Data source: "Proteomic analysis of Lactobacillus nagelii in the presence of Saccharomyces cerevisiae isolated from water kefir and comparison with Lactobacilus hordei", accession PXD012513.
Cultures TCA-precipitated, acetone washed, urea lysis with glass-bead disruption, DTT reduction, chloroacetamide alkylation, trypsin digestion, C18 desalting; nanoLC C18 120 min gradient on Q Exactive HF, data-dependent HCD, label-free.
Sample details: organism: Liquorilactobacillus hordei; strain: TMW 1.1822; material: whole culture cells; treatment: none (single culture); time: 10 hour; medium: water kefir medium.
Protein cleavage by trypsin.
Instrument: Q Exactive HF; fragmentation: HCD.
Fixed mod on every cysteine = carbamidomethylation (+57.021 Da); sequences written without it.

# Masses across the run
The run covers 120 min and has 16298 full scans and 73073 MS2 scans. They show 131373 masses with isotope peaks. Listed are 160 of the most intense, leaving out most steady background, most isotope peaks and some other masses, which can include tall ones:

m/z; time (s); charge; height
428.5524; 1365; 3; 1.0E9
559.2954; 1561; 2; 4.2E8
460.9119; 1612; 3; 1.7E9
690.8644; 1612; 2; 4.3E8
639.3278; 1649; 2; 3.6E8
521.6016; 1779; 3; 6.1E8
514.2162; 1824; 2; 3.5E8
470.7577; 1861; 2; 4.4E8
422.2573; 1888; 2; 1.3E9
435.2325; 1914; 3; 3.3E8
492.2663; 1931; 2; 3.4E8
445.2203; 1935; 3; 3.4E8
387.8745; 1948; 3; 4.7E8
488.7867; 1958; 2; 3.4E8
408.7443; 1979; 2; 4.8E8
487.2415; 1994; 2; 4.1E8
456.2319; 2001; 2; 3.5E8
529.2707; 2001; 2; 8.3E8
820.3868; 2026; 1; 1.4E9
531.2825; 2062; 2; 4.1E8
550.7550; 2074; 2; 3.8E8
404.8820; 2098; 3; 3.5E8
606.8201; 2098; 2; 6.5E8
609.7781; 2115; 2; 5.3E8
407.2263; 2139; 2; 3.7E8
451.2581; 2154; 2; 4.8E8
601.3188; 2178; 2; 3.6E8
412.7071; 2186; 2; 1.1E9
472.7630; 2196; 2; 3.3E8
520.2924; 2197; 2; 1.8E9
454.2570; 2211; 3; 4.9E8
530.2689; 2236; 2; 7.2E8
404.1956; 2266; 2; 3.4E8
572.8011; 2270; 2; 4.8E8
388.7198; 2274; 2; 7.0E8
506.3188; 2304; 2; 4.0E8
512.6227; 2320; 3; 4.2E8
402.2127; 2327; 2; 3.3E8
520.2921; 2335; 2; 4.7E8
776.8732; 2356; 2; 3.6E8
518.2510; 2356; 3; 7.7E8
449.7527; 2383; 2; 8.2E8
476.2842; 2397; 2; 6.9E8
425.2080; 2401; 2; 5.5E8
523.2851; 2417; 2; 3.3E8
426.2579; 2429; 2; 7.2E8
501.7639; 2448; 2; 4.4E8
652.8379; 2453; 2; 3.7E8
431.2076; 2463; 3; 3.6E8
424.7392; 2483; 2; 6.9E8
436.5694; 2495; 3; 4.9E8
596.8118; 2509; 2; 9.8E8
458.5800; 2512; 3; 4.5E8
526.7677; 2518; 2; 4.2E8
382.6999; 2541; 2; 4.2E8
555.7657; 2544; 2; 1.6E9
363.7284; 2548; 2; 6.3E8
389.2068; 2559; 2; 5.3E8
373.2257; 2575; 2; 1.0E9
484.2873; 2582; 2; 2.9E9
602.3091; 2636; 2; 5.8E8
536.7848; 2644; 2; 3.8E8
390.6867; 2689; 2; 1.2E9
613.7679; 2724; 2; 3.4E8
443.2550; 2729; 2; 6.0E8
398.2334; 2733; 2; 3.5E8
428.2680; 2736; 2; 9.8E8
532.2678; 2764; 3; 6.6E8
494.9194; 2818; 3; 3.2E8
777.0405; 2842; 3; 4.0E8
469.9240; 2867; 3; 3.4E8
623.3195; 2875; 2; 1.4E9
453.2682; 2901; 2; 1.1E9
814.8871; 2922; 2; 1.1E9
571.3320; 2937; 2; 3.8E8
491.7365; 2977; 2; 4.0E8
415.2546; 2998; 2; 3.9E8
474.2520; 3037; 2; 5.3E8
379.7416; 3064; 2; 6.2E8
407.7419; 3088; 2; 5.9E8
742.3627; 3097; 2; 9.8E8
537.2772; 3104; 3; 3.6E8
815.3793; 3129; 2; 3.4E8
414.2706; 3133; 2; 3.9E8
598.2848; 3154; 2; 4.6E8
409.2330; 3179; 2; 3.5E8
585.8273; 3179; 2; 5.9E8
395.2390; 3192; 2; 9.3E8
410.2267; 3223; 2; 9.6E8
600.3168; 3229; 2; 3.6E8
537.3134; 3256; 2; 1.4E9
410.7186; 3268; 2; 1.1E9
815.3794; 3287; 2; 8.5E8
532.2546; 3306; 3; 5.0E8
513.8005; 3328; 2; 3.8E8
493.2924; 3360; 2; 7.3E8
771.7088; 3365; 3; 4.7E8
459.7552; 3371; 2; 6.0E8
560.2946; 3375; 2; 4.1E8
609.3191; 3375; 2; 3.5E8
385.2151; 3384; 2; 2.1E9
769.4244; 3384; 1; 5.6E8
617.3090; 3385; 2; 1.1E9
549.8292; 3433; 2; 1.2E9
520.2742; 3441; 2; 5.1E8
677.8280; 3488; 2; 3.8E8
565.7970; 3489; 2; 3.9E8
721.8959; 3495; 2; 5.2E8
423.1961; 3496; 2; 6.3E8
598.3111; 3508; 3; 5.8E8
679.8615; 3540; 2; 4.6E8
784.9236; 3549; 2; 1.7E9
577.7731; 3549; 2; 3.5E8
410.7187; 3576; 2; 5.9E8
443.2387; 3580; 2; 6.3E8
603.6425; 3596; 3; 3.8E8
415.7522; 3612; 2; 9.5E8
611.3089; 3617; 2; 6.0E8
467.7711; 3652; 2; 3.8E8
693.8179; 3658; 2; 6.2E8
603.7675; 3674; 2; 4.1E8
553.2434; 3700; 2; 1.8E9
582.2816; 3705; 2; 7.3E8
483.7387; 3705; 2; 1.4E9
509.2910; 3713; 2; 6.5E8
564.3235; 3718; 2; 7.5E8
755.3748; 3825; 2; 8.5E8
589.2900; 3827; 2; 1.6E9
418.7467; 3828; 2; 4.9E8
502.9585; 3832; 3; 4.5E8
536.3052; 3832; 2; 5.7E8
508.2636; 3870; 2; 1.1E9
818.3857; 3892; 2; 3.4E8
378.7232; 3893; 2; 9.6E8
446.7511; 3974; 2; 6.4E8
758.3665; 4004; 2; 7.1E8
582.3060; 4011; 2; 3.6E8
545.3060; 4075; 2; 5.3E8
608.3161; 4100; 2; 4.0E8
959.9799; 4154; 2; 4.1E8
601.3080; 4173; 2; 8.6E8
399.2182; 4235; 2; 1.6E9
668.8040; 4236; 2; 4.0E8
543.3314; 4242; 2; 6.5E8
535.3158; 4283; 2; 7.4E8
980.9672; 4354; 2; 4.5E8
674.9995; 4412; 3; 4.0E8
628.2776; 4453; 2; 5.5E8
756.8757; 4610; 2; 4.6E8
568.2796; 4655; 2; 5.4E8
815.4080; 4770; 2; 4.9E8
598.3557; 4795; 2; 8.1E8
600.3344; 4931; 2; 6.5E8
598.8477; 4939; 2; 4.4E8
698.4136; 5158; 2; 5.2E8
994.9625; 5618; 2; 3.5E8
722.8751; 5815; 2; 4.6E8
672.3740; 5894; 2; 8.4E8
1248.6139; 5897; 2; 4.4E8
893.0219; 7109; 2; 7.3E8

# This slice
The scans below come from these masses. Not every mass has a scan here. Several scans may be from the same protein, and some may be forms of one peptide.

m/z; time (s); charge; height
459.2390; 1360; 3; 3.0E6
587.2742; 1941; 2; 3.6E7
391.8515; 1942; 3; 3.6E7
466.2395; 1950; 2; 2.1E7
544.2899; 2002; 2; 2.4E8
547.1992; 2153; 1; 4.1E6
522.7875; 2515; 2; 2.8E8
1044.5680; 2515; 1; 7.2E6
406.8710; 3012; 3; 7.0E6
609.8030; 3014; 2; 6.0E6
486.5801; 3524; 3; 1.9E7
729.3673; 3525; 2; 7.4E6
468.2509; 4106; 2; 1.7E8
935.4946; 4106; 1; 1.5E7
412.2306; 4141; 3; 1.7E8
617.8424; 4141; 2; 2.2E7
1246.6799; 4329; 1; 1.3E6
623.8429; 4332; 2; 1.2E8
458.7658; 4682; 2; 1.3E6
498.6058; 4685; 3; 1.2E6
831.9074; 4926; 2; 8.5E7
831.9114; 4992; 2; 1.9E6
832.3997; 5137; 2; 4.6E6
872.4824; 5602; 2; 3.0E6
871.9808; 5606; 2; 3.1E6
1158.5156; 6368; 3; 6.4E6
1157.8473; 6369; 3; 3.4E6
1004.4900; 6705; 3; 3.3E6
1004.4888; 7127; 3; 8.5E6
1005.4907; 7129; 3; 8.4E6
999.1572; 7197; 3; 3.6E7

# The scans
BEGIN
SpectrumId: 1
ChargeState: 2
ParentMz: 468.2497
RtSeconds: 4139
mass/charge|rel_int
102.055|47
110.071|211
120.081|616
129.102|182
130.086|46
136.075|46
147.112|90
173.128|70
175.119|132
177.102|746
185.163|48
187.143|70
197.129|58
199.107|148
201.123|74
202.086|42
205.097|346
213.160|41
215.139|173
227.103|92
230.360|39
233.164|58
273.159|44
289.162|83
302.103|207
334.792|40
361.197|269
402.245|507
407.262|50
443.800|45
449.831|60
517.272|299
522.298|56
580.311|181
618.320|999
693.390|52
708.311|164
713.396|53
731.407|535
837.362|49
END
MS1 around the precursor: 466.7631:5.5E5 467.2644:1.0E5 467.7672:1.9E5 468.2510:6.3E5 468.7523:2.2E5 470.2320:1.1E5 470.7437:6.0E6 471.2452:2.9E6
Candidate: GFITDIGGR
Confidence: almost certain
Not ruled out: n/a
From: Phosphoenolpyruvate-protein phosphotransferase (BSQ49_08745, A0A3Q8CYZ1, Liquorilactobacillus hordei)
Peaks accounted for: 175.119: y1 | 289.162: y3 | 402.245: y4 | 517.272: y5 | 618.320: y6 | 731.407: y7 | 205.097: b2 | 713.396: y7-H2O | 177.102: a2 | 187.143: internal-IT-CO | 197.129: internal-IT-H2O | 215.139: internal-IT | 120.081: imm F

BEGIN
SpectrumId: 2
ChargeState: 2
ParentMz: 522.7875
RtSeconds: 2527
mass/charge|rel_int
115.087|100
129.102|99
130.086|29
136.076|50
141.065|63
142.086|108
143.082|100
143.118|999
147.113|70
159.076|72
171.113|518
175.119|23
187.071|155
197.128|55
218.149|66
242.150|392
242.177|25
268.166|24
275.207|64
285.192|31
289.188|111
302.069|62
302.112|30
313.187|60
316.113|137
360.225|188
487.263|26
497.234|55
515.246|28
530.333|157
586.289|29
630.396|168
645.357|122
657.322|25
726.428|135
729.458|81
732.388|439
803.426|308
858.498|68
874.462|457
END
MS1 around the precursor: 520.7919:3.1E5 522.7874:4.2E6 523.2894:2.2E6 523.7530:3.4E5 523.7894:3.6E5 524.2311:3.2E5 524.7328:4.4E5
Candidate: GIAASDGIAAAK
Confidence: almost certain
Not ruled out: n/a
From: Phosphoenolpyruvate-protein phosphotransferase (BSQ49_08745, A0A3Q8CYZ1, Liquorilactobacillus hordei)
Peaks accounted for: 147.113: y1 | 218.149: y2 | 289.188: y3 | 360.225: y4 | 530.333: y6 | 645.357: y7 | 732.388: y8 | 803.426: y9 | 874.462: y10 | 171.113: b2 | 242.150: b3 | 313.187: b4 | 515.246: b6 | 129.102: y1-H2O | 130.086: y1-NH3 | 497.234: b6-H2O | 143.118: a2 | 285.192: a4 | 115.087: internal-AA-CO | 141.065: internal-AS-H2O | 143.082: internal-AA | 159.076: internal-AS

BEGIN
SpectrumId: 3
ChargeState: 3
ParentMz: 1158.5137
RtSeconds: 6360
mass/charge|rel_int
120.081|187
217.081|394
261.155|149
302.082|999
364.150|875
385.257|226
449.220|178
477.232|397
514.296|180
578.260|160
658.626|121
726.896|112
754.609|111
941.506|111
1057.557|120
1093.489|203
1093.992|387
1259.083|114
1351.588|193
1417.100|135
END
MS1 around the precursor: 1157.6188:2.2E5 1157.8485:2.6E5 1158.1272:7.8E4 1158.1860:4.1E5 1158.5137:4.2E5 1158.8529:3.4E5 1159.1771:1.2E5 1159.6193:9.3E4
Candidate: SEFLYMDASELPSEDDQFEAYKQAVEGMGGK isolated at M+2
Confidence: less likely
Not ruled out: SEFLYMDASELPSEDDQFEAYKQ[Deamidated]AVEGMGGK isolated at M+1 (less likely); SEFLYMDASELPSEDDQ[Deamidated]FEAYKQAVEGMGGK isolated at M+1 (less likely)
A deamidated peptide is hard to tell from a heavier isotope of the unmodified one.
From: Phosphoenolpyruvate-protein phosphotransferase (BSQ49_08745, A0A3Q8CYZ1, Liquorilactobacillus hordei), if the peptide is right
Peaks accounted for (top candidate): 261.155: y3 | 449.220: y5 | 578.260: y6 | 1093.489: y20++ | 217.081: b2 | 364.150: b3 | 477.232: b4 | 120.081: imm F | 1093.992: y20++ isotope

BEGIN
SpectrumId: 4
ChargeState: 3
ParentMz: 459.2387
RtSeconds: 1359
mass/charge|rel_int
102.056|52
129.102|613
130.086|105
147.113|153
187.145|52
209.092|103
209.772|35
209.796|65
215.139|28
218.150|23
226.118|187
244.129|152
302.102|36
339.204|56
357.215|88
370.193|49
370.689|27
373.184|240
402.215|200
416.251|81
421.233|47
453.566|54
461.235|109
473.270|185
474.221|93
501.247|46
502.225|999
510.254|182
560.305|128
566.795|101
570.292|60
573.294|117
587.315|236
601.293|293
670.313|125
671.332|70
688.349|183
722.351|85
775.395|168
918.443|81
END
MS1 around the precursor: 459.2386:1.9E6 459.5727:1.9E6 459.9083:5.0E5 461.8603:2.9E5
Candidate: DKITN[Deamidated]DKVNAEK
Confidence: almost certain
Not ruled out: n/a
From: Phosphoenolpyruvate-protein phosphotransferase (BSQ49_08745, A0A3Q8CYZ1, Liquorilactobacillus hordei)
Peaks accounted for: 147.113: y1 | 461.235: y4 | 560.305: y5 | 402.215: y7++ | 918.443: y8 | 510.254: y9++ | 566.795: y10++ | 244.129: b2 | 357.215: b3 | 573.294: b5 | 129.102: y1-H2O | 130.086: y1-NH3 | 501.247: y9-H2O++ | 226.118: b2-H2O | 339.204: b3-H2O | 670.313: b6-H2O | 453.566: precursor-NH3+++ | 102.056: imm E

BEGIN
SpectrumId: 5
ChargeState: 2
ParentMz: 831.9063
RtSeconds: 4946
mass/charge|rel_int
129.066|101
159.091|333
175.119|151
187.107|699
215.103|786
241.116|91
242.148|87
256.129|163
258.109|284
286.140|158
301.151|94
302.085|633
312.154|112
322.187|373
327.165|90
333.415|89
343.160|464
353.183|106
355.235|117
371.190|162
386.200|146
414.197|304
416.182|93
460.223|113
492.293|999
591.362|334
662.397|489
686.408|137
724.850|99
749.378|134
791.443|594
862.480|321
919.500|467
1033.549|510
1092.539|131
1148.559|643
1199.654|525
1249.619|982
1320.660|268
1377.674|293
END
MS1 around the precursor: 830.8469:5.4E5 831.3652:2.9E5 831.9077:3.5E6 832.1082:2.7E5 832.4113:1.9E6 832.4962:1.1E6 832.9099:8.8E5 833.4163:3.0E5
Candidate: DVAGATDNGAEAVGLFR
Confidence: almost certain
Not ruled out: n/a
From: Phosphoenolpyruvate-protein phosphotransferase (BSQ49_08745, A0A3Q8CYZ1, Liquorilactobacillus hordei)
Peaks accounted for: 175.119: y1 | 322.187: y2 | 492.293: y4 | 591.362: y5 | 662.397: y6 | 791.443: y7 | 862.480: y8 | 919.500: y9 | 1033.549: y10 | 1148.559: y11 | 1249.619: y12 | 1320.660: y13 | 1377.674: y14 | 215.103: b2 | 286.140: b3 | 343.160: b4 | 414.197: b5 | 187.107: a2 | 129.066: internal-AG | 258.109: internal-GAE | 301.151: internal-AGAT | 371.190: internal-AEAV

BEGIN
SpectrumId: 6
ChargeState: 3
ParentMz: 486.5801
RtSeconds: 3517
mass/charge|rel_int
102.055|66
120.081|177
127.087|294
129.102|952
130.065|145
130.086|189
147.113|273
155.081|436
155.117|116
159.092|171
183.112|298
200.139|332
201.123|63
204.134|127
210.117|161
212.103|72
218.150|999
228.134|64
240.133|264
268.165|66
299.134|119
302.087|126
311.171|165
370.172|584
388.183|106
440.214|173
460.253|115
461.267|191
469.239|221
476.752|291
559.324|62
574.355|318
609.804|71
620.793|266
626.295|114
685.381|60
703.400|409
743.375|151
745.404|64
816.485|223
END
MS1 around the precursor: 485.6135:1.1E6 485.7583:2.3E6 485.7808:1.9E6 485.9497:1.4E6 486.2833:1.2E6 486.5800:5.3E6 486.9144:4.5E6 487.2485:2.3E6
Candidate: [Gln->pyro-Glu]-QKAEWEELKDAK
Confidence: almost certain
Not ruled out: n/a
From: Phosphoenolpyruvate-protein phosphotransferase (BSQ49_08745, A0A3Q8CYZ1, Liquorilactobacillus hordei)
Peaks accounted for: 147.113: y1 | 218.150: y2 | 461.267: y4 | 574.355: y5 | 703.400: y6 | 609.804: y10++ | 240.133: b2 | 311.171: b3 | 440.214: b4 | 626.295: b5 | 620.793: b10++ | 129.102: y1-H2O | 130.086: y1-NH3 | 200.139: y2-H2O | 201.123: y2-NH3 | 685.381: y6-H2O | 102.055: imm E | 159.092: imm W

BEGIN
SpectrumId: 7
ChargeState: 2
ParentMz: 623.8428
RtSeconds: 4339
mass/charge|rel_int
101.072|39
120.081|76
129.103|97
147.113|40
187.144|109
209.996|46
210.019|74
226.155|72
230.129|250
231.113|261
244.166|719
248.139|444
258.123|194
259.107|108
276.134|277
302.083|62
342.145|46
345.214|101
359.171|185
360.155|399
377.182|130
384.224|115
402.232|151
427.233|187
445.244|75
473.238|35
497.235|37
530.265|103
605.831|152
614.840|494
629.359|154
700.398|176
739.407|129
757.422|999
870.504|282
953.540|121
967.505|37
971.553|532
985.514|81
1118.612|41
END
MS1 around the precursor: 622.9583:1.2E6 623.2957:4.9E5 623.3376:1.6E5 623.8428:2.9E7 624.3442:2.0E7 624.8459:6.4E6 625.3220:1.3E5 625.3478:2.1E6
Candidate: QFTLGANIGTPK
Confidence: almost certain
Not ruled out: n/a
From: Phosphoenolpyruvate-protein phosphotransferase (BSQ49_08745, A0A3Q8CYZ1, Liquorilactobacillus hordei)
Peaks accounted for: 147.113: y1 | 244.166: y2 | 345.214: y3 | 402.232: y4 | 629.359: y6 | 700.398: y7 | 757.422: y8 | 870.504: y9 | 971.553: y10 | 1118.612: y11 | 276.134: b2 | 377.182: b3 | 129.103: y1-H2O | 226.155: y2-H2O | 384.224: y4-H2O | 739.407: y8-H2O | 953.540: y10-H2O | 258.123: b2-H2O | 259.107: b2-NH3 | 359.171: b3-H2O | 360.155: b3-NH3 | 473.238: b4-NH3 | 530.265: b5-NH3 | 985.514: b10-H2O | 101.072: a1 | 248.139: a2 | 614.840: precursor-H2O++ | 120.081: imm F

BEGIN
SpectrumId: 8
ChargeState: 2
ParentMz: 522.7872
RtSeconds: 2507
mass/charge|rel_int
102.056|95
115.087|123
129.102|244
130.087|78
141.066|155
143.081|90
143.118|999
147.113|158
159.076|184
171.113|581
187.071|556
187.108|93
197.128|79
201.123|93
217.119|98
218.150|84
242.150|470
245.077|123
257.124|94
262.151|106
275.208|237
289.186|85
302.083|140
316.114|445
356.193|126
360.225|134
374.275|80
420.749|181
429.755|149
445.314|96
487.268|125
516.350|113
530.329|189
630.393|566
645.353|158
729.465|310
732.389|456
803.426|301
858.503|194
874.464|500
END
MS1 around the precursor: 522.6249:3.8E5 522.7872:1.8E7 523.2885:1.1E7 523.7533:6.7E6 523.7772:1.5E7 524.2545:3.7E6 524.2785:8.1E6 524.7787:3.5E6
The same precursor as scan 2 and at about the same time. Recurring here: that scan's y2, y3, y4, y6, y7, y8, y9 and y10.
Candidate: GIAASDGIAAAK
Confidence: almost certain
Not ruled out: n/a
From: Phosphoenolpyruvate-protein phosphotransferase (BSQ49_08745, A0A3Q8CYZ1, Liquorilactobacillus hordei)
Peaks accounted for: 147.113: y1 | 218.150: y2 | 289.186: y3 | 360.225: y4 | 530.329: y6 | 645.353: y7 | 732.389: y8 | 803.426: y9 | 874.464: y10 | 171.113: b2 | 242.150: b3 | 129.102: y1-H2O | 130.087: y1-NH3 | 201.123: y2-NH3 | 143.118: a2 | 115.087: internal-AA-CO | 141.066: internal-AS-H2O | 143.081: internal-AA | 159.076: internal-AS

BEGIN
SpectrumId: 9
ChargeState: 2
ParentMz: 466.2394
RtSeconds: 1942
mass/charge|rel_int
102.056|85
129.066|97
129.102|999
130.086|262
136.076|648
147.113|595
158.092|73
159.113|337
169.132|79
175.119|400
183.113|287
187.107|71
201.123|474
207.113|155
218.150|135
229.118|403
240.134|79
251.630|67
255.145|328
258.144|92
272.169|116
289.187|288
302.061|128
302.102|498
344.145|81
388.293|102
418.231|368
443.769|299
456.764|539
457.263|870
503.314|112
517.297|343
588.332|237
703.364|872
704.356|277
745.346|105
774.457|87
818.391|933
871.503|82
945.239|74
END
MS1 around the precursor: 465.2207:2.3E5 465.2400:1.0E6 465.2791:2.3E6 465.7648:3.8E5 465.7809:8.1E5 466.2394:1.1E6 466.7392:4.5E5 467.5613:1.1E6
Candidate: LDDAVEAAK
Confidence: almost certain
Not ruled out: n/a
From: Phosphoenolpyruvate-protein phosphotransferase (BSQ49_08745, A0A3Q8CYZ1, Liquorilactobacillus hordei)
Peaks accounted for: 147.113: y1 | 218.150: y2 | 289.187: y3 | 418.231: y4 | 517.297: y5 | 588.332: y6 | 703.364: y7 | 818.391: y8 | 229.118: b2 | 344.145: b3 | 129.102: y1-H2O | 130.086: y1-NH3 | 201.123: a2 | 102.056: imm E

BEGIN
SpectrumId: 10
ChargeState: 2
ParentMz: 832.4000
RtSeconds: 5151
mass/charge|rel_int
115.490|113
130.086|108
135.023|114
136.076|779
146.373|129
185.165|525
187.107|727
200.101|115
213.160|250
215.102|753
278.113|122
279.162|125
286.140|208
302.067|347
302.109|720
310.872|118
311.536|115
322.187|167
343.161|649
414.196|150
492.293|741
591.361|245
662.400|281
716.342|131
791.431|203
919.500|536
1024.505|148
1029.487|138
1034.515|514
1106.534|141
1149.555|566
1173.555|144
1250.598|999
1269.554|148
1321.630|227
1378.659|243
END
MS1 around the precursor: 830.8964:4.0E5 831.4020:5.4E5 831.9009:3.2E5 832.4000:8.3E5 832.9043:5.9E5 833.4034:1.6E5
Relative to scan 5, this peptide measures about 0.99 Da heavier. Recurring here: scan 5's b4, b5, y2, y4, y5, y6, y7 and y9. Moved by the same mass: scan 5's y10 to 1034.515, y11 to 1149.555, y12 to 1250.598, y13 to 1321.630, y14 to 1378.659.
Candidate: DVAGATDN[Deamidated]GAEAVGLFR
Confidence: almost certain
Not ruled out: n/a
From: Phosphoenolpyruvate-protein phosphotransferase (BSQ49_08745, A0A3Q8CYZ1, Liquorilactobacillus hordei)
Peaks accounted for: 322.187: y2 | 492.293: y4 | 591.361: y5 | 662.400: y6 | 791.431: y7 | 919.500: y9 | 1034.515: y10 | 1149.555: y11 | 1250.598: y12 | 1321.630: y13 | 1378.659: y14 | 215.102: b2 | 286.140: b3 | 343.161: b4 | 414.196: b5 | 716.342: y15-H2O++ | 187.107: a2 | 200.101: internal-AGA

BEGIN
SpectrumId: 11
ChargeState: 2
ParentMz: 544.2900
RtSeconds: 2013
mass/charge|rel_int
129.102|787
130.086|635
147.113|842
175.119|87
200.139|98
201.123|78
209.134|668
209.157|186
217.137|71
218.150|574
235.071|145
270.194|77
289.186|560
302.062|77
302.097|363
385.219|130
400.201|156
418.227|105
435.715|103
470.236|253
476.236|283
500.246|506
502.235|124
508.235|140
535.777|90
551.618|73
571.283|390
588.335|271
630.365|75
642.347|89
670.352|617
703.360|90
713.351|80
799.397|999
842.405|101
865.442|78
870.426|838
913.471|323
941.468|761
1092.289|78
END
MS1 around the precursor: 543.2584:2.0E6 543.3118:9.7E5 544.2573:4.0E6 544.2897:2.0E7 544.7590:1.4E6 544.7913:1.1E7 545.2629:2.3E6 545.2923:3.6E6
Against scan 9, the neutral mass is about 156.10 Da heavier. Shared peaks include that scan's y1, y2, y3, y4, y6 and y7. Shifted by that mass: that scan's b2 to 385.219 (b3 here), b3 to 500.246 (b4 here).
Candidate: RLDDAVEAAK
Confidence: almost certain
Not ruled out: n/a
From: Phosphoenolpyruvate-protein phosphotransferase (BSQ49_08745, A0A3Q8CYZ1, Liquorilactobacillus hordei)
Peaks accounted for: 147.113: y1 | 218.150: y2 | 289.186: y3 | 418.227: y4 | 588.335: y6 | 703.360: y7 | 270.194: b2 | 385.219: b3 | 500.246: b4 | 571.283: b5 | 670.352: b6 | 799.397: b7 | 400.201: b7++ | 870.426: b8 | 435.715: b8++ | 941.468: b9 | 129.102: y1-H2O | 130.086: y1-NH3 | 200.139: y2-H2O | 201.123: y2-NH3 | 913.471: y9-H2O | 535.777: precursor-NH3++ | 302.097: internal-DDA

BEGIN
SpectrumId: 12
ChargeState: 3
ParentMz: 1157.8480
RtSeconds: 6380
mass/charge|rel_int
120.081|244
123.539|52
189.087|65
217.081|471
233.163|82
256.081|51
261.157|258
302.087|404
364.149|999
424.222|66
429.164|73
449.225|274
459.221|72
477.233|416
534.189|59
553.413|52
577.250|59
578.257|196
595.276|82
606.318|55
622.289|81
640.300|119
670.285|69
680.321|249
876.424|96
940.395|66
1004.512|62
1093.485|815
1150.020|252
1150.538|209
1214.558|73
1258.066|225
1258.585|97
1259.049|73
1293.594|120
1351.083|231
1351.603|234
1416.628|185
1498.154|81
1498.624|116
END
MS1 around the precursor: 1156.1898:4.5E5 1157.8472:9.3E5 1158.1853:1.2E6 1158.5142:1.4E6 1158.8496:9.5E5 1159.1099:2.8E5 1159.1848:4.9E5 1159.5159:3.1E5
Candidate: SEFLYMDASELPSEDDQFEAYKQAVEGMGGK
Confidence: almost certain
Not ruled out: n/a
From: Phosphoenolpyruvate-protein phosphotransferase (BSQ49_08745, A0A3Q8CYZ1, Liquorilactobacillus hordei)
Peaks accounted for: 261.157: y3 | 449.225: y5 | 578.257: y6 | 876.424: y9 | 1004.512: y10 | 1093.485: y20++ | 1150.020: y21++ | 1214.558: y22++ | 1258.066: y23++ | 1293.594: y24++ | 1351.083: y25++ | 1416.628: y26++ | 1498.154: y27++ | 217.081: b2 | 364.149: b3 | 477.233: b4 | 640.300: b5 | 1150.538: y11-NH3 | 459.221: b4-H2O | 622.289: b5-H2O | 189.087: a2 | 424.222: internal-FLY | 429.164: internal-PSED | 120.081: imm F

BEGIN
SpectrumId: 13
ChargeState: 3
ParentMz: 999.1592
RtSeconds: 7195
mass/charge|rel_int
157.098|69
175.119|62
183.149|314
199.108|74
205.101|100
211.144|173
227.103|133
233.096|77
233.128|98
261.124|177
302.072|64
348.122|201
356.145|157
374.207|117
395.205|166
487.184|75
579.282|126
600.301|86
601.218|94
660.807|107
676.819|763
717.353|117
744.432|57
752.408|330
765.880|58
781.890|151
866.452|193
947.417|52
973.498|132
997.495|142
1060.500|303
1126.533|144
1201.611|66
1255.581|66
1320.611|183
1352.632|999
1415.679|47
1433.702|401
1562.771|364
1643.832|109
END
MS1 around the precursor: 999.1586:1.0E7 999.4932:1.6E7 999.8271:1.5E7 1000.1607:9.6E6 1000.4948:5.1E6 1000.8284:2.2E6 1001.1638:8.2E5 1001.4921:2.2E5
Candidate: TMDIGGDKELPYLPLPEEMNPFLGYR
Confidence: almost certain
Not ruled out: n/a
From: Phosphoenolpyruvate-protein phosphotransferase (BSQ49_08745, A0A3Q8CYZ1, Liquorilactobacillus hordei)
Peaks accounted for: 175.119: y1 | 395.205: y3 | 752.408: y6 | 866.452: y7 | 997.495: y8 | 1126.533: y9 | 1255.581: y10 | 1352.632: y11 | 676.819: y11++ | 1562.771: y13 | 781.890: y13++ | 233.096: b2 | 348.122: b3 | 947.417: b9 | 1060.500: b10 | 579.282: b11++ | 1320.611: b12 | 660.807: b12++ | 1433.702: b13 | 717.353: b13++ | 765.880: b14++ | 1643.832: b15 | 1415.679: b13-H2O | 205.101: a2 | 183.149: internal-LP-CO | 199.108: internal-PE-CO | 211.144: internal-LP | 227.103: internal-PE | 233.128: internal-PY-CO | 261.124: internal-PY | 356.145: internal-PEE | 374.207: internal-LPY | 487.184: internal-PEEM

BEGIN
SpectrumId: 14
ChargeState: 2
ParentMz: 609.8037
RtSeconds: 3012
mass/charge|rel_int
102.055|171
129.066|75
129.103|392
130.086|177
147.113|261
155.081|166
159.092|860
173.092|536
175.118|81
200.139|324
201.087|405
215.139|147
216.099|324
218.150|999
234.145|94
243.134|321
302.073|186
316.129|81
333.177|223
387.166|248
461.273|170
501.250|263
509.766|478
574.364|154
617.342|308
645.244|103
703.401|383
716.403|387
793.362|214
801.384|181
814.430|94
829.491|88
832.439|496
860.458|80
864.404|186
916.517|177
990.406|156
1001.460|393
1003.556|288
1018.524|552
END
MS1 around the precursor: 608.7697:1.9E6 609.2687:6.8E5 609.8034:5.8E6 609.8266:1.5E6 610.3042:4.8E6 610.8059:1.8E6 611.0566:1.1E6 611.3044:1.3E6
Relative to scan 6, this peptide measures about 239.13 Da lighter. Shared peaks include that scan's y1, y2, y4, y5 and y6. Moved by the same mass: scan 6's b4 to 201.087 (b2 here), b5 to 387.166 (b3 here).
Candidate: AEWEELKDAK
Confidence: almost certain
Not ruled out: n/a
From: Phosphoenolpyruvate-protein phosphotransferase (BSQ49_08745, A0A3Q8CYZ1, Liquorilactobacillus hordei)
Peaks accounted for: 147.113: y1 | 218.150: y2 | 333.177: y3 | 461.273: y4 | 574.364: y5 | 703.401: y6 | 832.439: y7 | 1018.524: y8 | 509.766: y8++ | 201.087: b2 | 387.166: b3 | 645.244: b5 | 1001.460: b8 | 129.103: y1-H2O | 130.086: y1-NH3 | 200.139: y2-H2O | 814.430: y7-H2O | 501.250: y8-NH3++ | 173.092: a2 | 215.139: internal-EL-CO | 243.134: internal-EL | 316.129: internal-EW | 102.055: imm E | 159.092: imm W
Looks chimeric with: TNSSLVNTNIR (2+), giving 175.118: y1 | 216.099: b2 | 716.403: y6 | 829.491: y7 | 916.517: y8 | 1003.556: y9

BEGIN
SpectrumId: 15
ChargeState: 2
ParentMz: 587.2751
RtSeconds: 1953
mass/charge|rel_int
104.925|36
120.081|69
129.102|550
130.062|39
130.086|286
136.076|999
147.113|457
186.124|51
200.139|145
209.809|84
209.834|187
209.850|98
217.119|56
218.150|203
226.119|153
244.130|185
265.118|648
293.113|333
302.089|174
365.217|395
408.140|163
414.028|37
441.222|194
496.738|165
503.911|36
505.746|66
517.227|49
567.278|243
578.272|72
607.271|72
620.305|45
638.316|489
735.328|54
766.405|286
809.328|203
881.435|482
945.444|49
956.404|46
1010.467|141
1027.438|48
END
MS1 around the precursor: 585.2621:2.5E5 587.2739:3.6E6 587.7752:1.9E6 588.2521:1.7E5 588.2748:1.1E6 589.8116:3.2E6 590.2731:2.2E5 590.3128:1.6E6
Candidate: YEDKASDFAK
Confidence: almost certain
Not ruled out: n/a
From: Phosphoenolpyruvate-protein phosphotransferase (BSQ49_08745, A0A3Q8CYZ1, Liquorilactobacillus hordei)
Peaks accounted for: 147.113: y1 | 218.150: y2 | 365.217: y3 | 567.278: y5 | 638.316: y6 | 766.405: y7 | 881.435: y8 | 441.222: y8++ | 1010.467: y9 | 505.746: y9++ | 293.113: b2 | 408.140: b3 | 607.271: b5 | 809.328: b7 | 956.404: b8 | 1027.438: b9 | 129.102: y1-H2O | 130.086: y1-NH3 | 200.139: y2-H2O | 620.305: y6-H2O | 496.738: y9-H2O++ | 265.118: a2 | 578.272: precursor-H2O++ | 244.130: internal-DK | 120.081: imm F | 136.076: imm Y

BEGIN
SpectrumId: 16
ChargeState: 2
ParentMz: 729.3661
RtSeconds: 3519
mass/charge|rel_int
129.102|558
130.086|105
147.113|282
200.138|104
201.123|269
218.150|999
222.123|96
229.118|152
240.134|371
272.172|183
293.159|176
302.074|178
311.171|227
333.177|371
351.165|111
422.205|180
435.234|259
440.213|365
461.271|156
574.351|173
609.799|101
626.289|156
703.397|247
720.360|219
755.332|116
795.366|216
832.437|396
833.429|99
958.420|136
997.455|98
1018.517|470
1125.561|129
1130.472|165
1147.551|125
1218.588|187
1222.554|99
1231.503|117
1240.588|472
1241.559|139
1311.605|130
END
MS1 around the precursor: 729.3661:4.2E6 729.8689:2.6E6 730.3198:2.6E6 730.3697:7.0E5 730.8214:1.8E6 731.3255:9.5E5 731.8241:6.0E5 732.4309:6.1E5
The same neutral mass as scan 6, in a different charge state and at about the same time. Recurring here: that scan's b4, b5, y1, y2, y4, y5, y6 and y10++.
Candidate: [Gln->pyro-Glu]-QKAEWEELKDAK
Confidence: almost certain
Not ruled out: n/a
From: Phosphoenolpyruvate-protein phosphotransferase (BSQ49_08745, A0A3Q8CYZ1, Liquorilactobacillus hordei)
Peaks accounted for: 147.113: y1 | 218.150: y2 | 333.177: y3 | 461.271: y4 | 574.351: y5 | 703.397: y6 | 832.437: y7 | 1018.517: y8 | 1147.551: y9 | 1218.588: y10 | 609.799: y10++ | 240.134: b2 | 311.171: b3 | 440.213: b4 | 626.289: b5 | 755.332: b6 | 997.455: b8 | 1125.561: b9 | 1240.588: b10 | 1311.605: b11 | 129.102: y1-H2O | 130.086: y1-NH3 | 200.138: y2-H2O | 201.123: y2-NH3 | 222.123: b2-H2O | 293.159: b3-H2O | 422.205: b4-H2O | 1222.554: b10-H2O | 720.360: precursor-H2O++
Looks chimeric with: DLTGDYGSTDPYR (2+), giving 229.118: b2 | 435.234: y3 | 795.366: y7 | 958.420: y8 | 1130.472: y10

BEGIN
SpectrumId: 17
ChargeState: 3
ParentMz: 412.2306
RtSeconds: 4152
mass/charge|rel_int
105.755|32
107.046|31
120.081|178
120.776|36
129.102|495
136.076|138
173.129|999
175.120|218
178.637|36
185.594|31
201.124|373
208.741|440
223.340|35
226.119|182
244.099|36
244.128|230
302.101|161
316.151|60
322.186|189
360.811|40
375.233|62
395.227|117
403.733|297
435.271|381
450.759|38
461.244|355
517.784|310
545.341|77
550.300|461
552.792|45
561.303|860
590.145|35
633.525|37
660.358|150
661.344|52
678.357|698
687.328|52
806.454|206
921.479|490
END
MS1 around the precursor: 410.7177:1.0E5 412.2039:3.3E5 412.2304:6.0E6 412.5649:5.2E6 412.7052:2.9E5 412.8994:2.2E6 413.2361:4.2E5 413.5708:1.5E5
Candidate: ISLDKQDIFR
Confidence: almost certain
Not ruled out: n/a
From: Phosphoenolpyruvate-protein phosphotransferase (BSQ49_08745, A0A3Q8CYZ1, Liquorilactobacillus hordei)
Peaks accounted for: 175.120: y1 | 322.186: y2 | 435.271: y3 | 550.300: y4 | 678.357: y5 | 806.454: y6 | 403.733: y6++ | 921.479: y7 | 461.244: y7++ | 517.784: y8++ | 561.303: y9++ | 201.124: b2 | 552.792: y9-NH3++ | 173.129: a2 | 244.128: internal-DK | 316.151: internal-SLD | 120.081: imm F

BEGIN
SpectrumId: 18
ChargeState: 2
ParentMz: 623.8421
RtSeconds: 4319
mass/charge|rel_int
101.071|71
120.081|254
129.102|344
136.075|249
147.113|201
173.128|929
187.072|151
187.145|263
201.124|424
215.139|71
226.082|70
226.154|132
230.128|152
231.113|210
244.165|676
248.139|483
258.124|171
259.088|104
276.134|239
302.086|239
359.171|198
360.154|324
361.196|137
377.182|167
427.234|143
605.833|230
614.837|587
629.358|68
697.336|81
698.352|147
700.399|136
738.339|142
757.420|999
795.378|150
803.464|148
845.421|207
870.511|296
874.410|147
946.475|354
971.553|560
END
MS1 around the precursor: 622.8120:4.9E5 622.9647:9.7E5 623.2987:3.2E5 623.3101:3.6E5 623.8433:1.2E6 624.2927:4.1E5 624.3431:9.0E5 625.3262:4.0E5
Same precursor as scan 7 and at about the same time. Shared peaks include that scan's b3, y1, y2, y6, y7, y8, y9 and y10.
Candidate: QFTLGANIGTPK
Confidence: almost certain
Not ruled out: n/a
From: Phosphoenolpyruvate-protein phosphotransferase (BSQ49_08745, A0A3Q8CYZ1, Liquorilactobacillus hordei)
Peaks accounted for: 147.113: y1 | 244.165: y2 | 629.358: y6 | 700.399: y7 | 757.420: y8 | 870.511: y9 | 971.553: y10 | 276.134: b2 | 377.182: b3 | 129.102: y1-H2O | 226.154: y2-H2O | 258.124: b2-H2O | 359.171: b3-H2O | 360.154: b3-NH3 | 101.071: a1 | 248.139: a2 | 614.837: precursor-H2O++ | 187.145: internal-TL-CO | 215.139: internal-TL | 120.081: imm F

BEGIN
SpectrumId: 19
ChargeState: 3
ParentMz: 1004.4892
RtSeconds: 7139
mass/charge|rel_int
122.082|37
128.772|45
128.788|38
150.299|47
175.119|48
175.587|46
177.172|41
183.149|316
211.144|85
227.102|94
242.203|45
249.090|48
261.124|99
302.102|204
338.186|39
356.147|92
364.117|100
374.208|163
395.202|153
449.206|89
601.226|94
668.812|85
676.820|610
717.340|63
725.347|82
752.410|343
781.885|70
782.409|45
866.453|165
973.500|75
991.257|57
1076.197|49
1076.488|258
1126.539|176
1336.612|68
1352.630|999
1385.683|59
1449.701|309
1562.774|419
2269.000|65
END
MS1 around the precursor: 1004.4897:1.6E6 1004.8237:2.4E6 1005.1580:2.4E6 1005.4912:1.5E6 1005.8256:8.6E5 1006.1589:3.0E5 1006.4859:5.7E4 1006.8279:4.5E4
Compared with scan 13, the neutral mass is about 15.99 Da heavier. Recurring here: scan 13's y3, y6, y7, y9, y11, y11++, y13 and y13++. Shifted by that mass, divided by the ion's charge: scan 13's b2 to 249.090, b3 to 364.117, b10 to 1076.488, b12 to 1336.612, b12++ to 668.812.
Candidate: TM[Oxidation]DIGGDKELPYLPLPEEMNPFLGYR
Confidence: highly likely
Not ruled out: n/a
From: Phosphoenolpyruvate-protein phosphotransferase (BSQ49_08745, A0A3Q8CYZ1, Liquorilactobacillus hordei)
Peaks accounted for: 175.119: y1 | 338.186: y2 | 395.202: y3 | 752.410: y6 | 866.453: y7 | 1126.539: y9 | 1352.630: y11 | 676.820: y11++ | 1562.774: y13 | 781.885: y13++ | 249.090: b2 | 364.117: b3 | 1076.488: b10 | 1336.612: b12 | 668.812: b12++ | 1449.701: b13 | 725.347: b13++ | 183.149: internal-LP-CO | 211.144: internal-LP | 227.102: internal-PE | 261.124: internal-PY | 356.147: internal-PEE | 374.208: internal-LPY | 601.226: internal-PEEMN

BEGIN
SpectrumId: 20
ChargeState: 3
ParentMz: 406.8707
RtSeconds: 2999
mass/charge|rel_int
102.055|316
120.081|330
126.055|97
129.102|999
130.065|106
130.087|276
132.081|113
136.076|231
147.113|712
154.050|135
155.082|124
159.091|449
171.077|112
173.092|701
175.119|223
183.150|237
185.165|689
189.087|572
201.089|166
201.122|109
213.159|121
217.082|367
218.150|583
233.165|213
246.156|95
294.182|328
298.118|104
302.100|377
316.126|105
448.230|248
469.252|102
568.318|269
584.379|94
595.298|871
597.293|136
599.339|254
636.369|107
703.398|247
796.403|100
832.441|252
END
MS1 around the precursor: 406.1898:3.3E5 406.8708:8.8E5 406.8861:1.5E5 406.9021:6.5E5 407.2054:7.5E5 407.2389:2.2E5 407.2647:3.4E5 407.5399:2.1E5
Same neutral mass as scan 14, at another charge and at about the same time. Shared peaks include that scan's b2, y1, y2, y6 and y7.
Candidate: AEWEELKDAK
Confidence: almost certain
Not ruled out: n/a
From: Phosphoenolpyruvate-protein phosphotransferase (BSQ49_08745, A0A3Q8CYZ1, Liquorilactobacillus hordei)
Peaks accounted for: 147.113: y1 | 218.150: y2 | 703.398: y6 | 832.441: y7 | 201.089: b2 | 129.102: y1-H2O | 130.087: y1-NH3 | 201.122: y2-NH3 | 173.092: a2 | 102.055: imm E | 159.091: imm W

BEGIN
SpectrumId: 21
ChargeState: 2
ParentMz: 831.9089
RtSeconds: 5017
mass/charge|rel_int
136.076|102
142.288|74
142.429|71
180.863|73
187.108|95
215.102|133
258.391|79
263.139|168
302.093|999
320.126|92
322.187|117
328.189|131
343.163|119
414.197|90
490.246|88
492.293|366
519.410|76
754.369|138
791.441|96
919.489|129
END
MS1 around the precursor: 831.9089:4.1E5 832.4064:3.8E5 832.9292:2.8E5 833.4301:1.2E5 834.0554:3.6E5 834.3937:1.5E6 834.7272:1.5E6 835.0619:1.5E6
Same precursor as scan 5. Shared peaks include that scan's b2, b4, b5, y2, y4, y7 and y9.
Candidate: DVAGATDNGAEAVGLFR
Confidence: highly likely
Not ruled out: n/a
From: Phosphoenolpyruvate-protein phosphotransferase (BSQ49_08745, A0A3Q8CYZ1, Liquorilactobacillus hordei)
Peaks accounted for: 322.187: y2 | 492.293: y4 | 791.441: y7 | 919.489: y9 | 215.102: b2 | 343.163: b4 | 414.197: b5 | 187.108: a2

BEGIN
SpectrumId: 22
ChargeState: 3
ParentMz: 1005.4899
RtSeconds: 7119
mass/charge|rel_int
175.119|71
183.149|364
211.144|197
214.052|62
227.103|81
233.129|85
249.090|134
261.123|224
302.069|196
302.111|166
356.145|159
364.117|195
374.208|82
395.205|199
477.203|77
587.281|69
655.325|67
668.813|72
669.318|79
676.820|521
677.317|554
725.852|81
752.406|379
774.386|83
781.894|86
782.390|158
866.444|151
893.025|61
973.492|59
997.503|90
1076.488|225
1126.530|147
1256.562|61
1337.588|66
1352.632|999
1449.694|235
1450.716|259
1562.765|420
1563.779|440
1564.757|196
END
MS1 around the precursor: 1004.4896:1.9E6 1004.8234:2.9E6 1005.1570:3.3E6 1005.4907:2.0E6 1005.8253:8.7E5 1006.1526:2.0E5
Candidate: TM[Oxidation]DIGGDKELPYLPLPEEMNPFLGYR isolated at M+3
Confidence: almost certain
Not ruled out: n/a
From: Phosphoenolpyruvate-protein phosphotransferase (BSQ49_08745, A0A3Q8CYZ1, Liquorilactobacillus hordei)
Peaks accounted for: 175.119: y1 | 395.205: y3 | 752.406: y6 | 866.444: y7 | 997.503: y8 | 1126.530: y9 | 1352.632: y11 | 676.820: y11++ | 1562.765: y13 | 781.894: y13++ | 249.090: b2 | 364.117: b3 | 477.203: b4 | 1076.488: b10 | 587.281: b11++ | 668.813: b12++ | 1449.694: b13 | 183.149: internal-LP-CO | 211.144: internal-LP | 227.103: internal-PE | 233.129: internal-PY-CO | 261.123: internal-PY | 356.145: internal-PEE | 374.208: internal-LPY | 669.318: b12++ isotope | 677.317: y11++ isotope | 782.390: y13++ isotope | 1563.779: y13 isotope

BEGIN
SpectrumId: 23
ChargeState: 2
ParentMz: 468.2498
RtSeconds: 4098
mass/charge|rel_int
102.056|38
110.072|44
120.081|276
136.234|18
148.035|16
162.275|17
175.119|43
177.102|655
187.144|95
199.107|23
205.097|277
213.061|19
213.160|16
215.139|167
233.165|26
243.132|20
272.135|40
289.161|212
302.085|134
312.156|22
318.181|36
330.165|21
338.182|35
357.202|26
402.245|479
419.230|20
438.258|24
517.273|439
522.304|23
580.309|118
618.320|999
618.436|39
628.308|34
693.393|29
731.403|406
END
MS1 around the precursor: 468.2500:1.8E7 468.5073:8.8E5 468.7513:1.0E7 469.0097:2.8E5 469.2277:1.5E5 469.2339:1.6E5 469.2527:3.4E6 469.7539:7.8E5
The same precursor as scan 1. Shared peaks include scan 1's b2, y1, y3, y4, y5, y6 and y7.
Candidate: GFITDIGGR
Confidence: almost certain
Not ruled out: n/a
From: Phosphoenolpyruvate-protein phosphotransferase (BSQ49_08745, A0A3Q8CYZ1, Liquorilactobacillus hordei)
Peaks accounted for: 175.119: y1 | 289.161: y3 | 402.245: y4 | 517.273: y5 | 618.320: y6 | 731.403: y7 | 205.097: b2 | 318.181: b3 | 419.230: b4 | 272.135: y3-NH3 | 357.202: y7-H2O++ | 177.102: a2 | 187.144: internal-IT-CO | 215.139: internal-IT | 312.156: internal-ITD-H2O | 330.165: internal-ITD | 120.081: imm F

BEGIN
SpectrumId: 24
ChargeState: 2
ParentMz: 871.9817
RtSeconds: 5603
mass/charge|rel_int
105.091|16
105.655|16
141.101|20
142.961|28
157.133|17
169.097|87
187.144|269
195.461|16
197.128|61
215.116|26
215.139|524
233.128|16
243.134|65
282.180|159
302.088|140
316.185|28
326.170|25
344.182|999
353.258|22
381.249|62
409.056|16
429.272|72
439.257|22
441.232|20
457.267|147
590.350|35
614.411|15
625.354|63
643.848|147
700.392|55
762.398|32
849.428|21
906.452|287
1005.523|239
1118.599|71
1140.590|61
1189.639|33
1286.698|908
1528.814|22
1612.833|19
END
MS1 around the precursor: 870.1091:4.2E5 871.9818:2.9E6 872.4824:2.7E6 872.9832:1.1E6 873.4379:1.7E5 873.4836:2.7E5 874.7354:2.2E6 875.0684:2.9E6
Candidate: TLEIPAIVGSGDATSAIK
Confidence: almost certain
Not ruled out: n/a
From: Phosphoenolpyruvate-protein phosphotransferase (BSQ49_08745, A0A3Q8CYZ1, Liquorilactobacillus hordei)
Peaks accounted for: 590.350: y6 | 762.398: y8 | 849.428: y9 | 906.452: y10 | 1005.523: y11 | 1118.599: y12 | 1189.639: y13 | 1286.698: y14 | 643.848: y14++ | 700.392: y15++ | 1528.814: y16 | 215.139: b2 | 344.182: b3 | 457.267: b4 | 625.354: b6 | 197.128: b2-H2O | 326.170: b3-H2O | 439.257: b4-H2O | 187.144: a2 | 316.185: a3 | 429.272: a4 | 141.101: internal-PA-CO | 169.097: internal-PA | 243.134: internal-LE | 282.180: internal-IPA | 381.249: internal-PAIV

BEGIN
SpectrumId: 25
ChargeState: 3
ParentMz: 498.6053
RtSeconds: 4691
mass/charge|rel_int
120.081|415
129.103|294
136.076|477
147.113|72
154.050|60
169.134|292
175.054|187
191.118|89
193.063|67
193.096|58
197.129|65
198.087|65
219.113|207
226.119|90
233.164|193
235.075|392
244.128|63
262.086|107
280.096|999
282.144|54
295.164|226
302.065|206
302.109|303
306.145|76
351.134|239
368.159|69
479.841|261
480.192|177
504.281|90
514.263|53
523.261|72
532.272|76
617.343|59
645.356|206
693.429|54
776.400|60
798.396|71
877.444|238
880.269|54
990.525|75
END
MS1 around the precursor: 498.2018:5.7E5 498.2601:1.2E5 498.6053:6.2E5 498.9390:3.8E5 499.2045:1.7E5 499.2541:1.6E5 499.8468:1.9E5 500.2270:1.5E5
Candidate: LFDKLTMLEQQK
Confidence: almost certain
Not ruled out: n/a
From: DNA replication protein DnaD (BSQ49_04815, A0A3S6QNW6, Liquorilactobacillus hordei)
Peaks accounted for: 147.113: y1 | 532.272: y4 | 645.356: y5 | 776.400: y6 | 877.444: y7 | 990.525: y8 | 504.281: b4 | 129.103: y1-H2O | 514.263: y4-H2O | 244.128: b4-NH3++ | 233.164: a2 | 120.081: imm F

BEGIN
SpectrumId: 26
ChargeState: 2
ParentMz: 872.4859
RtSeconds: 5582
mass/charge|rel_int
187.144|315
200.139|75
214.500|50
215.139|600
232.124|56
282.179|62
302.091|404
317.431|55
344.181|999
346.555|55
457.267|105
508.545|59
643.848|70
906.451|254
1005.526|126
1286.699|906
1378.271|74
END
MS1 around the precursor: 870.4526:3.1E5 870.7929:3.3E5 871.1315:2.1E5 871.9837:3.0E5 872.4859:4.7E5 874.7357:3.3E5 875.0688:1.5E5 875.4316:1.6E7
Candidate: TLEIPAIVGSGDATSAIK isolated at M+1
Confidence: highly likely
Not ruled out: n/a
From: Phosphoenolpyruvate-protein phosphotransferase (BSQ49_08745, A0A3Q8CYZ1, Liquorilactobacillus hordei)
Peaks accounted for: 906.451: y10 | 1005.526: y11 | 1286.699: y14 | 643.848: y14++ | 215.139: b2 | 344.181: b3 | 457.267: b4 | 187.144: a2 | 282.179: internal-IPA

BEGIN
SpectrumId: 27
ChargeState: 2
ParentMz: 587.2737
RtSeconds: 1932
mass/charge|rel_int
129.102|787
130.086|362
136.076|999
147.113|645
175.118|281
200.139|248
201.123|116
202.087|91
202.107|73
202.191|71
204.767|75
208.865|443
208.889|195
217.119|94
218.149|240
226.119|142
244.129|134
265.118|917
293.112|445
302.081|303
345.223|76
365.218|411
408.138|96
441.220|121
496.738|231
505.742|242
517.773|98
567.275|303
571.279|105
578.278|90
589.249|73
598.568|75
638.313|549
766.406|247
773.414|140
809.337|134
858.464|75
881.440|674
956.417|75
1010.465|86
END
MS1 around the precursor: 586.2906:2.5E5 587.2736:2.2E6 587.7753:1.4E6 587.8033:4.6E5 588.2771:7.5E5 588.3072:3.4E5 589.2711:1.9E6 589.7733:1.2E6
Same precursor as scan 15 and at about the same time. The peaks in common include scan 15's y3, y5, y6, y7, y8, y8++, y9 and y9++.
Candidate: YEDKASDFAK
Confidence: almost certain
Not ruled out: n/a
From: Phosphoenolpyruvate-protein phosphotransferase (BSQ49_08745, A0A3Q8CYZ1, Liquorilactobacillus hordei)
Peaks accounted for: 147.113: y1 | 218.149: y2 | 365.218: y3 | 567.275: y5 | 638.313: y6 | 766.406: y7 | 881.440: y8 | 441.220: y8++ | 1010.465: y9 | 505.742: y9++ | 293.112: b2 | 408.138: b3 | 809.337: b7 | 129.102: y1-H2O | 130.086: y1-NH3 | 200.139: y2-H2O | 201.123: y2-NH3 | 496.738: y9-H2O++ | 265.118: a2 | 244.129: internal-DK | 136.076: imm Y

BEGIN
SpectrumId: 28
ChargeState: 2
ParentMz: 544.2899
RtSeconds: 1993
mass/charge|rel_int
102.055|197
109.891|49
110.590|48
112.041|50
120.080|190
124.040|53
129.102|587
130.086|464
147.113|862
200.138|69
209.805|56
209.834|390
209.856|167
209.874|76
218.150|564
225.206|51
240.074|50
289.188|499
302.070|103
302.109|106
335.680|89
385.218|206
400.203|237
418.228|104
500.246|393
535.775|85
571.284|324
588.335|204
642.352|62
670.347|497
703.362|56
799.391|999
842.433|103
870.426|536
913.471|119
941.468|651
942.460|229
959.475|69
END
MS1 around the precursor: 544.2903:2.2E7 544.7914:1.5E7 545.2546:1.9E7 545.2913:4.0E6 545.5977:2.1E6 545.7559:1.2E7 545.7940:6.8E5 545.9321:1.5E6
The same precursor as scan 11 and at about the same time. The peaks in common include that scan's b8, b9, y1, y2, y3, y4, y6 and y7.
Candidate: RLDDAVEAAK
Confidence: almost certain
Not ruled out: n/a
From: Phosphoenolpyruvate-protein phosphotransferase (BSQ49_08745, A0A3Q8CYZ1, Liquorilactobacillus hordei)
Peaks accounted for: 147.113: y1 | 218.150: y2 | 289.188: y3 | 418.228: y4 | 588.335: y6 | 703.362: y7 | 385.218: b3 | 500.246: b4 | 571.284: b5 | 670.347: b6 | 335.680: b6++ | 799.391: b7 | 400.203: b7++ | 870.426: b8 | 941.468: b9 | 129.102: y1-H2O | 130.086: y1-NH3 | 200.138: y2-H2O | 913.471: y9-H2O | 842.433: a8 | 535.775: precursor-NH3++ | 102.055: imm E

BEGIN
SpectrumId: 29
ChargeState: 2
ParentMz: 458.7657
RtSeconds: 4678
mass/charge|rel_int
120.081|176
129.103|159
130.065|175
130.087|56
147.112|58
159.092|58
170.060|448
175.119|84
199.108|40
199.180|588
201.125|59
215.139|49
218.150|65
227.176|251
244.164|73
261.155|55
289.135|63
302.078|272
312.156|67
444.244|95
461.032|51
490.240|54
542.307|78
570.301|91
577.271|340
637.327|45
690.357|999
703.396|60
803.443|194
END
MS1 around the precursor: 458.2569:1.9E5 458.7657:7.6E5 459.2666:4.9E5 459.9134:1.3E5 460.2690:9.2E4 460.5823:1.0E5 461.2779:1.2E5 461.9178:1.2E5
Candidate: ILLSWER
Confidence: almost certain
Not ruled out: n/a
From: DNA replication protein DnaD (BSQ49_04815, A0A3S6QNW6, Liquorilactobacillus hordei)
Peaks accounted for: 175.119: y1 | 490.240: y3 | 577.271: y4 | 690.357: y5 | 803.443: y6 | 227.176: b2 | 199.180: a2 | 201.125: internal-LS | 159.092: imm W

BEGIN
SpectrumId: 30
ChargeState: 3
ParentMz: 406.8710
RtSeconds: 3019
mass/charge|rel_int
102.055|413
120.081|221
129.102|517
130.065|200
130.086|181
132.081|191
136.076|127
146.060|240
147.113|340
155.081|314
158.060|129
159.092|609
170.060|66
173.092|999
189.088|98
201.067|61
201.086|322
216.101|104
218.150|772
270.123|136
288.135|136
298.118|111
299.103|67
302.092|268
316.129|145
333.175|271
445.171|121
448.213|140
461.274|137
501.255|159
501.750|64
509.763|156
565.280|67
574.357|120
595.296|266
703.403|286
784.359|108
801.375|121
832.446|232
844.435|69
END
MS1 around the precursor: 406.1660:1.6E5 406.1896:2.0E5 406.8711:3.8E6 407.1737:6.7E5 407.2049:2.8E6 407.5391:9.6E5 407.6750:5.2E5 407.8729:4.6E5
The same precursor as scan 20 and at about the same time. Shared peaks include that scan's b2, y1, y2, y6 and y7.
Candidate: AEWEELKDAK
Confidence: almost certain
Not ruled out: n/a
From: Phosphoenolpyruvate-protein phosphotransferase (BSQ49_08745, A0A3Q8CYZ1, Liquorilactobacillus hordei)
Peaks accounted for: 147.113: y1 | 218.150: y2 | 333.175: y3 | 461.274: y4 | 574.357: y5 | 703.403: y6 | 832.446: y7 | 509.763: y8++ | 201.086: b2 | 129.102: y1-H2O | 130.086: y1-NH3 | 501.255: y8-NH3++ | 565.280: y9-H2O++ | 173.092: a2 | 288.135: internal-EW-CO | 298.118: internal-EW-H2O | 316.129: internal-EW | 445.171: internal-EWE | 102.055: imm E | 159.092: imm W

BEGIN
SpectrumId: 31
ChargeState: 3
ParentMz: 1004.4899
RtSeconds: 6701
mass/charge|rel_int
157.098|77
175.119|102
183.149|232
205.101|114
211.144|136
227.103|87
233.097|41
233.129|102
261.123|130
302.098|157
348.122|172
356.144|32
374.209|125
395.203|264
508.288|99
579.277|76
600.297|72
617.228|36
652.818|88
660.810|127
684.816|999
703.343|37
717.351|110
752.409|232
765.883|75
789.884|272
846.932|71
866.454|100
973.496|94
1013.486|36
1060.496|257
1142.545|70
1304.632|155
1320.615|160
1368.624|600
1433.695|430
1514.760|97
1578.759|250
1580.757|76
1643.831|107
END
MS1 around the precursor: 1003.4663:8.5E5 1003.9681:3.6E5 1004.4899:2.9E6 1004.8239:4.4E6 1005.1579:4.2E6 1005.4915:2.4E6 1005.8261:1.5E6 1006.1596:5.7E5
Same precursor as scan 19, but 7 min earlier. A modification may sit on another residue here, which would move the fragments between the two sites. Shared peaks include that scan's y1, y3, y6 and y7.
Candidate: TMDIGGDKELPYLPLPEEM[Oxidation]NPFLGYR
Confidence: almost certain
Not ruled out: n/a
From: Phosphoenolpyruvate-protein phosphotransferase (BSQ49_08745, A0A3Q8CYZ1, Liquorilactobacillus hordei)
Peaks accounted for: 175.119: y1 | 395.203: y3 | 508.288: y4 | 752.409: y6 | 866.454: y7 | 1013.486: y8 | 1368.624: y11 | 684.816: y11++ | 1578.759: y13 | 789.884: y13++ | 233.097: b2 | 348.122: b3 | 1060.496: b10 | 579.277: b11++ | 1320.615: b12 | 660.810: b12++ | 1433.695: b13 | 717.351: b13++ | 765.883: b14++ | 1643.831: b15 | 1304.632: y11-CH4SO | 652.818: y11-CH4SO++ | 1514.760: y13-CH4SO | 205.101: a2 | 183.149: internal-LP-CO | 211.144: internal-LP | 227.103: internal-PE | 233.129: internal-PY-CO | 261.123: internal-PY | 356.144: internal-PEE | 374.209: internal-LPY | 617.228: internal-PEEM[Oxidation]N

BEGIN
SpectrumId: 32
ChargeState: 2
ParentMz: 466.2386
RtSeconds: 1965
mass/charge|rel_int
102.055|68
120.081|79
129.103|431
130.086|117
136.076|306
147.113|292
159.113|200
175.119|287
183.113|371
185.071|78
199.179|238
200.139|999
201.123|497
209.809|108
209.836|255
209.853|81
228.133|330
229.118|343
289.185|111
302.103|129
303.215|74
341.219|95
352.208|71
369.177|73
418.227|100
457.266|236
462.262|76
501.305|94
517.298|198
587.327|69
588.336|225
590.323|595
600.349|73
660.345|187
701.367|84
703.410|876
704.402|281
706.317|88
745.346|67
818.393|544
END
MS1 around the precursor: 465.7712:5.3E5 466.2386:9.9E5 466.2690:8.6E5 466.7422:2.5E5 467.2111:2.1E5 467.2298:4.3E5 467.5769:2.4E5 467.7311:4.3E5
The same precursor as scan 9 and at about the same time. The peaks in common include scan 9's b2, y1, y3, y4, y5, y6 and y8.
Candidate: LDDAVEAAK
Confidence: almost certain
Not ruled out: n/a
From: Phosphoenolpyruvate-protein phosphotransferase (BSQ49_08745, A0A3Q8CYZ1, Liquorilactobacillus hordei)
Peaks accounted for: 147.113: y1 | 289.185: y3 | 418.227: y4 | 517.298: y5 | 588.336: y6 | 818.393: y8 | 229.118: b2 | 129.103: y1-H2O | 130.086: y1-NH3 | 200.139: y2-H2O | 201.123: a2 | 102.055: imm E

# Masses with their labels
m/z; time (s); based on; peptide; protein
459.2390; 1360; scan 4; DKITN[Deamidated]DKVNAEK; Phosphoenolpyruvate-protein phosphotransferase (A0A3Q8CYZ1)
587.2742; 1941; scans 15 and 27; YEDKASDFAK; Phosphoenolpyruvate-protein phosphotransferase (A0A3Q8CYZ1)
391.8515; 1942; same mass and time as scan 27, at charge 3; YEDKASDFAK; Phosphoenolpyruvate-protein phosphotransferase (A0A3Q8CYZ1)
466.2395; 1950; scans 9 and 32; LDDAVEAAK; Phosphoenolpyruvate-protein phosphotransferase (A0A3Q8CYZ1)
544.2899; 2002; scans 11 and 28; RLDDAVEAAK; Phosphoenolpyruvate-protein phosphotransferase (A0A3Q8CYZ1)
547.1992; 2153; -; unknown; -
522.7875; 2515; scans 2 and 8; GIAASDGIAAAK; Phosphoenolpyruvate-protein phosphotransferase (A0A3Q8CYZ1)
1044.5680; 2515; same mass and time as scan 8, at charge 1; GIAASDGIAAAK; Phosphoenolpyruvate-protein phosphotransferase (A0A3Q8CYZ1)
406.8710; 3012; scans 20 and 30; AEWEELKDAK; Phosphoenolpyruvate-protein phosphotransferase (A0A3Q8CYZ1)
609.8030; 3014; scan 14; AEWEELKDAK; Phosphoenolpyruvate-protein phosphotransferase (A0A3Q8CYZ1)
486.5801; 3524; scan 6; [Gln->pyro-Glu]-QKAEWEELKDAK; Phosphoenolpyruvate-protein phosphotransferase (A0A3Q8CYZ1)
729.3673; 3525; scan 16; [Gln->pyro-Glu]-QKAEWEELKDAK; Phosphoenolpyruvate-protein phosphotransferase (A0A3Q8CYZ1)
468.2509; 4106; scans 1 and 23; GFITDIGGR; Phosphoenolpyruvate-protein phosphotransferase (A0A3Q8CYZ1)
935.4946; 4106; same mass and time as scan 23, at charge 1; GFITDIGGR; Phosphoenolpyruvate-protein phosphotransferase (A0A3Q8CYZ1)
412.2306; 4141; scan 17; ISLDKQDIFR; Phosphoenolpyruvate-protein phosphotransferase (A0A3Q8CYZ1)
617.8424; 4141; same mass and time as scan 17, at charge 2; ISLDKQDIFR; Phosphoenolpyruvate-protein phosphotransferase (A0A3Q8CYZ1)
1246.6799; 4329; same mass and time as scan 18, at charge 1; QFTLGANIGTPK; Phosphoenolpyruvate-protein phosphotransferase (A0A3Q8CYZ1)
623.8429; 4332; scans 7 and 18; QFTLGANIGTPK; Phosphoenolpyruvate-protein phosphotransferase (A0A3Q8CYZ1)
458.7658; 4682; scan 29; ILLSWER; DNA replication protein DnaD (A0A3S6QNW6)
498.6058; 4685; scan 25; LFDKLTMLEQQK; DNA replication protein DnaD (A0A3S6QNW6)
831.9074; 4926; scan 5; DVAGATDNGAEAVGLFR; Phosphoenolpyruvate-protein phosphotransferase (A0A3Q8CYZ1)
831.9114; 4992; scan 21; DVAGATDNGAEAVGLFR; Phosphoenolpyruvate-protein phosphotransferase (A0A3Q8CYZ1)
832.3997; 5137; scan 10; DVAGATDN[Deamidated]GAEAVGLFR; Phosphoenolpyruvate-protein phosphotransferase (A0A3Q8CYZ1)
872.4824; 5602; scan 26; TLEIPAIVGSGDATSAIK isolated at M+1; Phosphoenolpyruvate-protein phosphotransferase (A0A3Q8CYZ1)
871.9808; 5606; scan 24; TLEIPAIVGSGDATSAIK; Phosphoenolpyruvate-protein phosphotransferase (A0A3Q8CYZ1)
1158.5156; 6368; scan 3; SEFLYMDASELPSEDDQFEAYKQAVEGMGGK isolated at M+2 (only a guess); Phosphoenolpyruvate-protein phosphotransferase (A0A3Q8CYZ1), if the peptide is right
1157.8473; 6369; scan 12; SEFLYMDASELPSEDDQFEAYKQAVEGMGGK; Phosphoenolpyruvate-protein phosphotransferase (A0A3Q8CYZ1)
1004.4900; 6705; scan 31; TMDIGGDKELPYLPLPEEM[Oxidation]NPFLGYR; Phosphoenolpyruvate-protein phosphotransferase (A0A3Q8CYZ1)
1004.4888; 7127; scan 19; TM[Oxidation]DIGGDKELPYLPLPEEMNPFLGYR; Phosphoenolpyruvate-protein phosphotransferase (A0A3Q8CYZ1)
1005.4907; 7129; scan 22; TM[Oxidation]DIGGDKELPYLPLPEEMNPFLGYR isolated at M+3; Phosphoenolpyruvate-protein phosphotransferase (A0A3Q8CYZ1)
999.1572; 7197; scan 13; TMDIGGDKELPYLPLPEEMNPFLGYR; Phosphoenolpyruvate-protein phosphotransferase (A0A3Q8CYZ1)

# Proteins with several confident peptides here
- Scans 1, 2, 4, 5, 6, 7, 8, 9, 10, 11, 12, 13, 14, 15, 16, 17, 18, 19, 20, 21, 22, 23, 24, 26, 27, 28, 30, 31 and 32: 14 peptides of Phosphoenolpyruvate-protein phosphotransferase (BSQ49_08745, A0A3Q8CYZ1, Liquorilactobacillus hordei). These scans cover residues 7-18, 43-52, 92-103, 180-188, 198-215, 241-262, 270-329, 335-360 and 364-373 of its 573 residues. Scan 3 may belong here too.
- Scans 25 and 29: 2 peptides of DNA replication protein DnaD (BSQ49_04815, A0A3S6QNW6, Liquorilactobacillus hordei). These scans cover residues 101-112 and 183-189 of its 242 residues.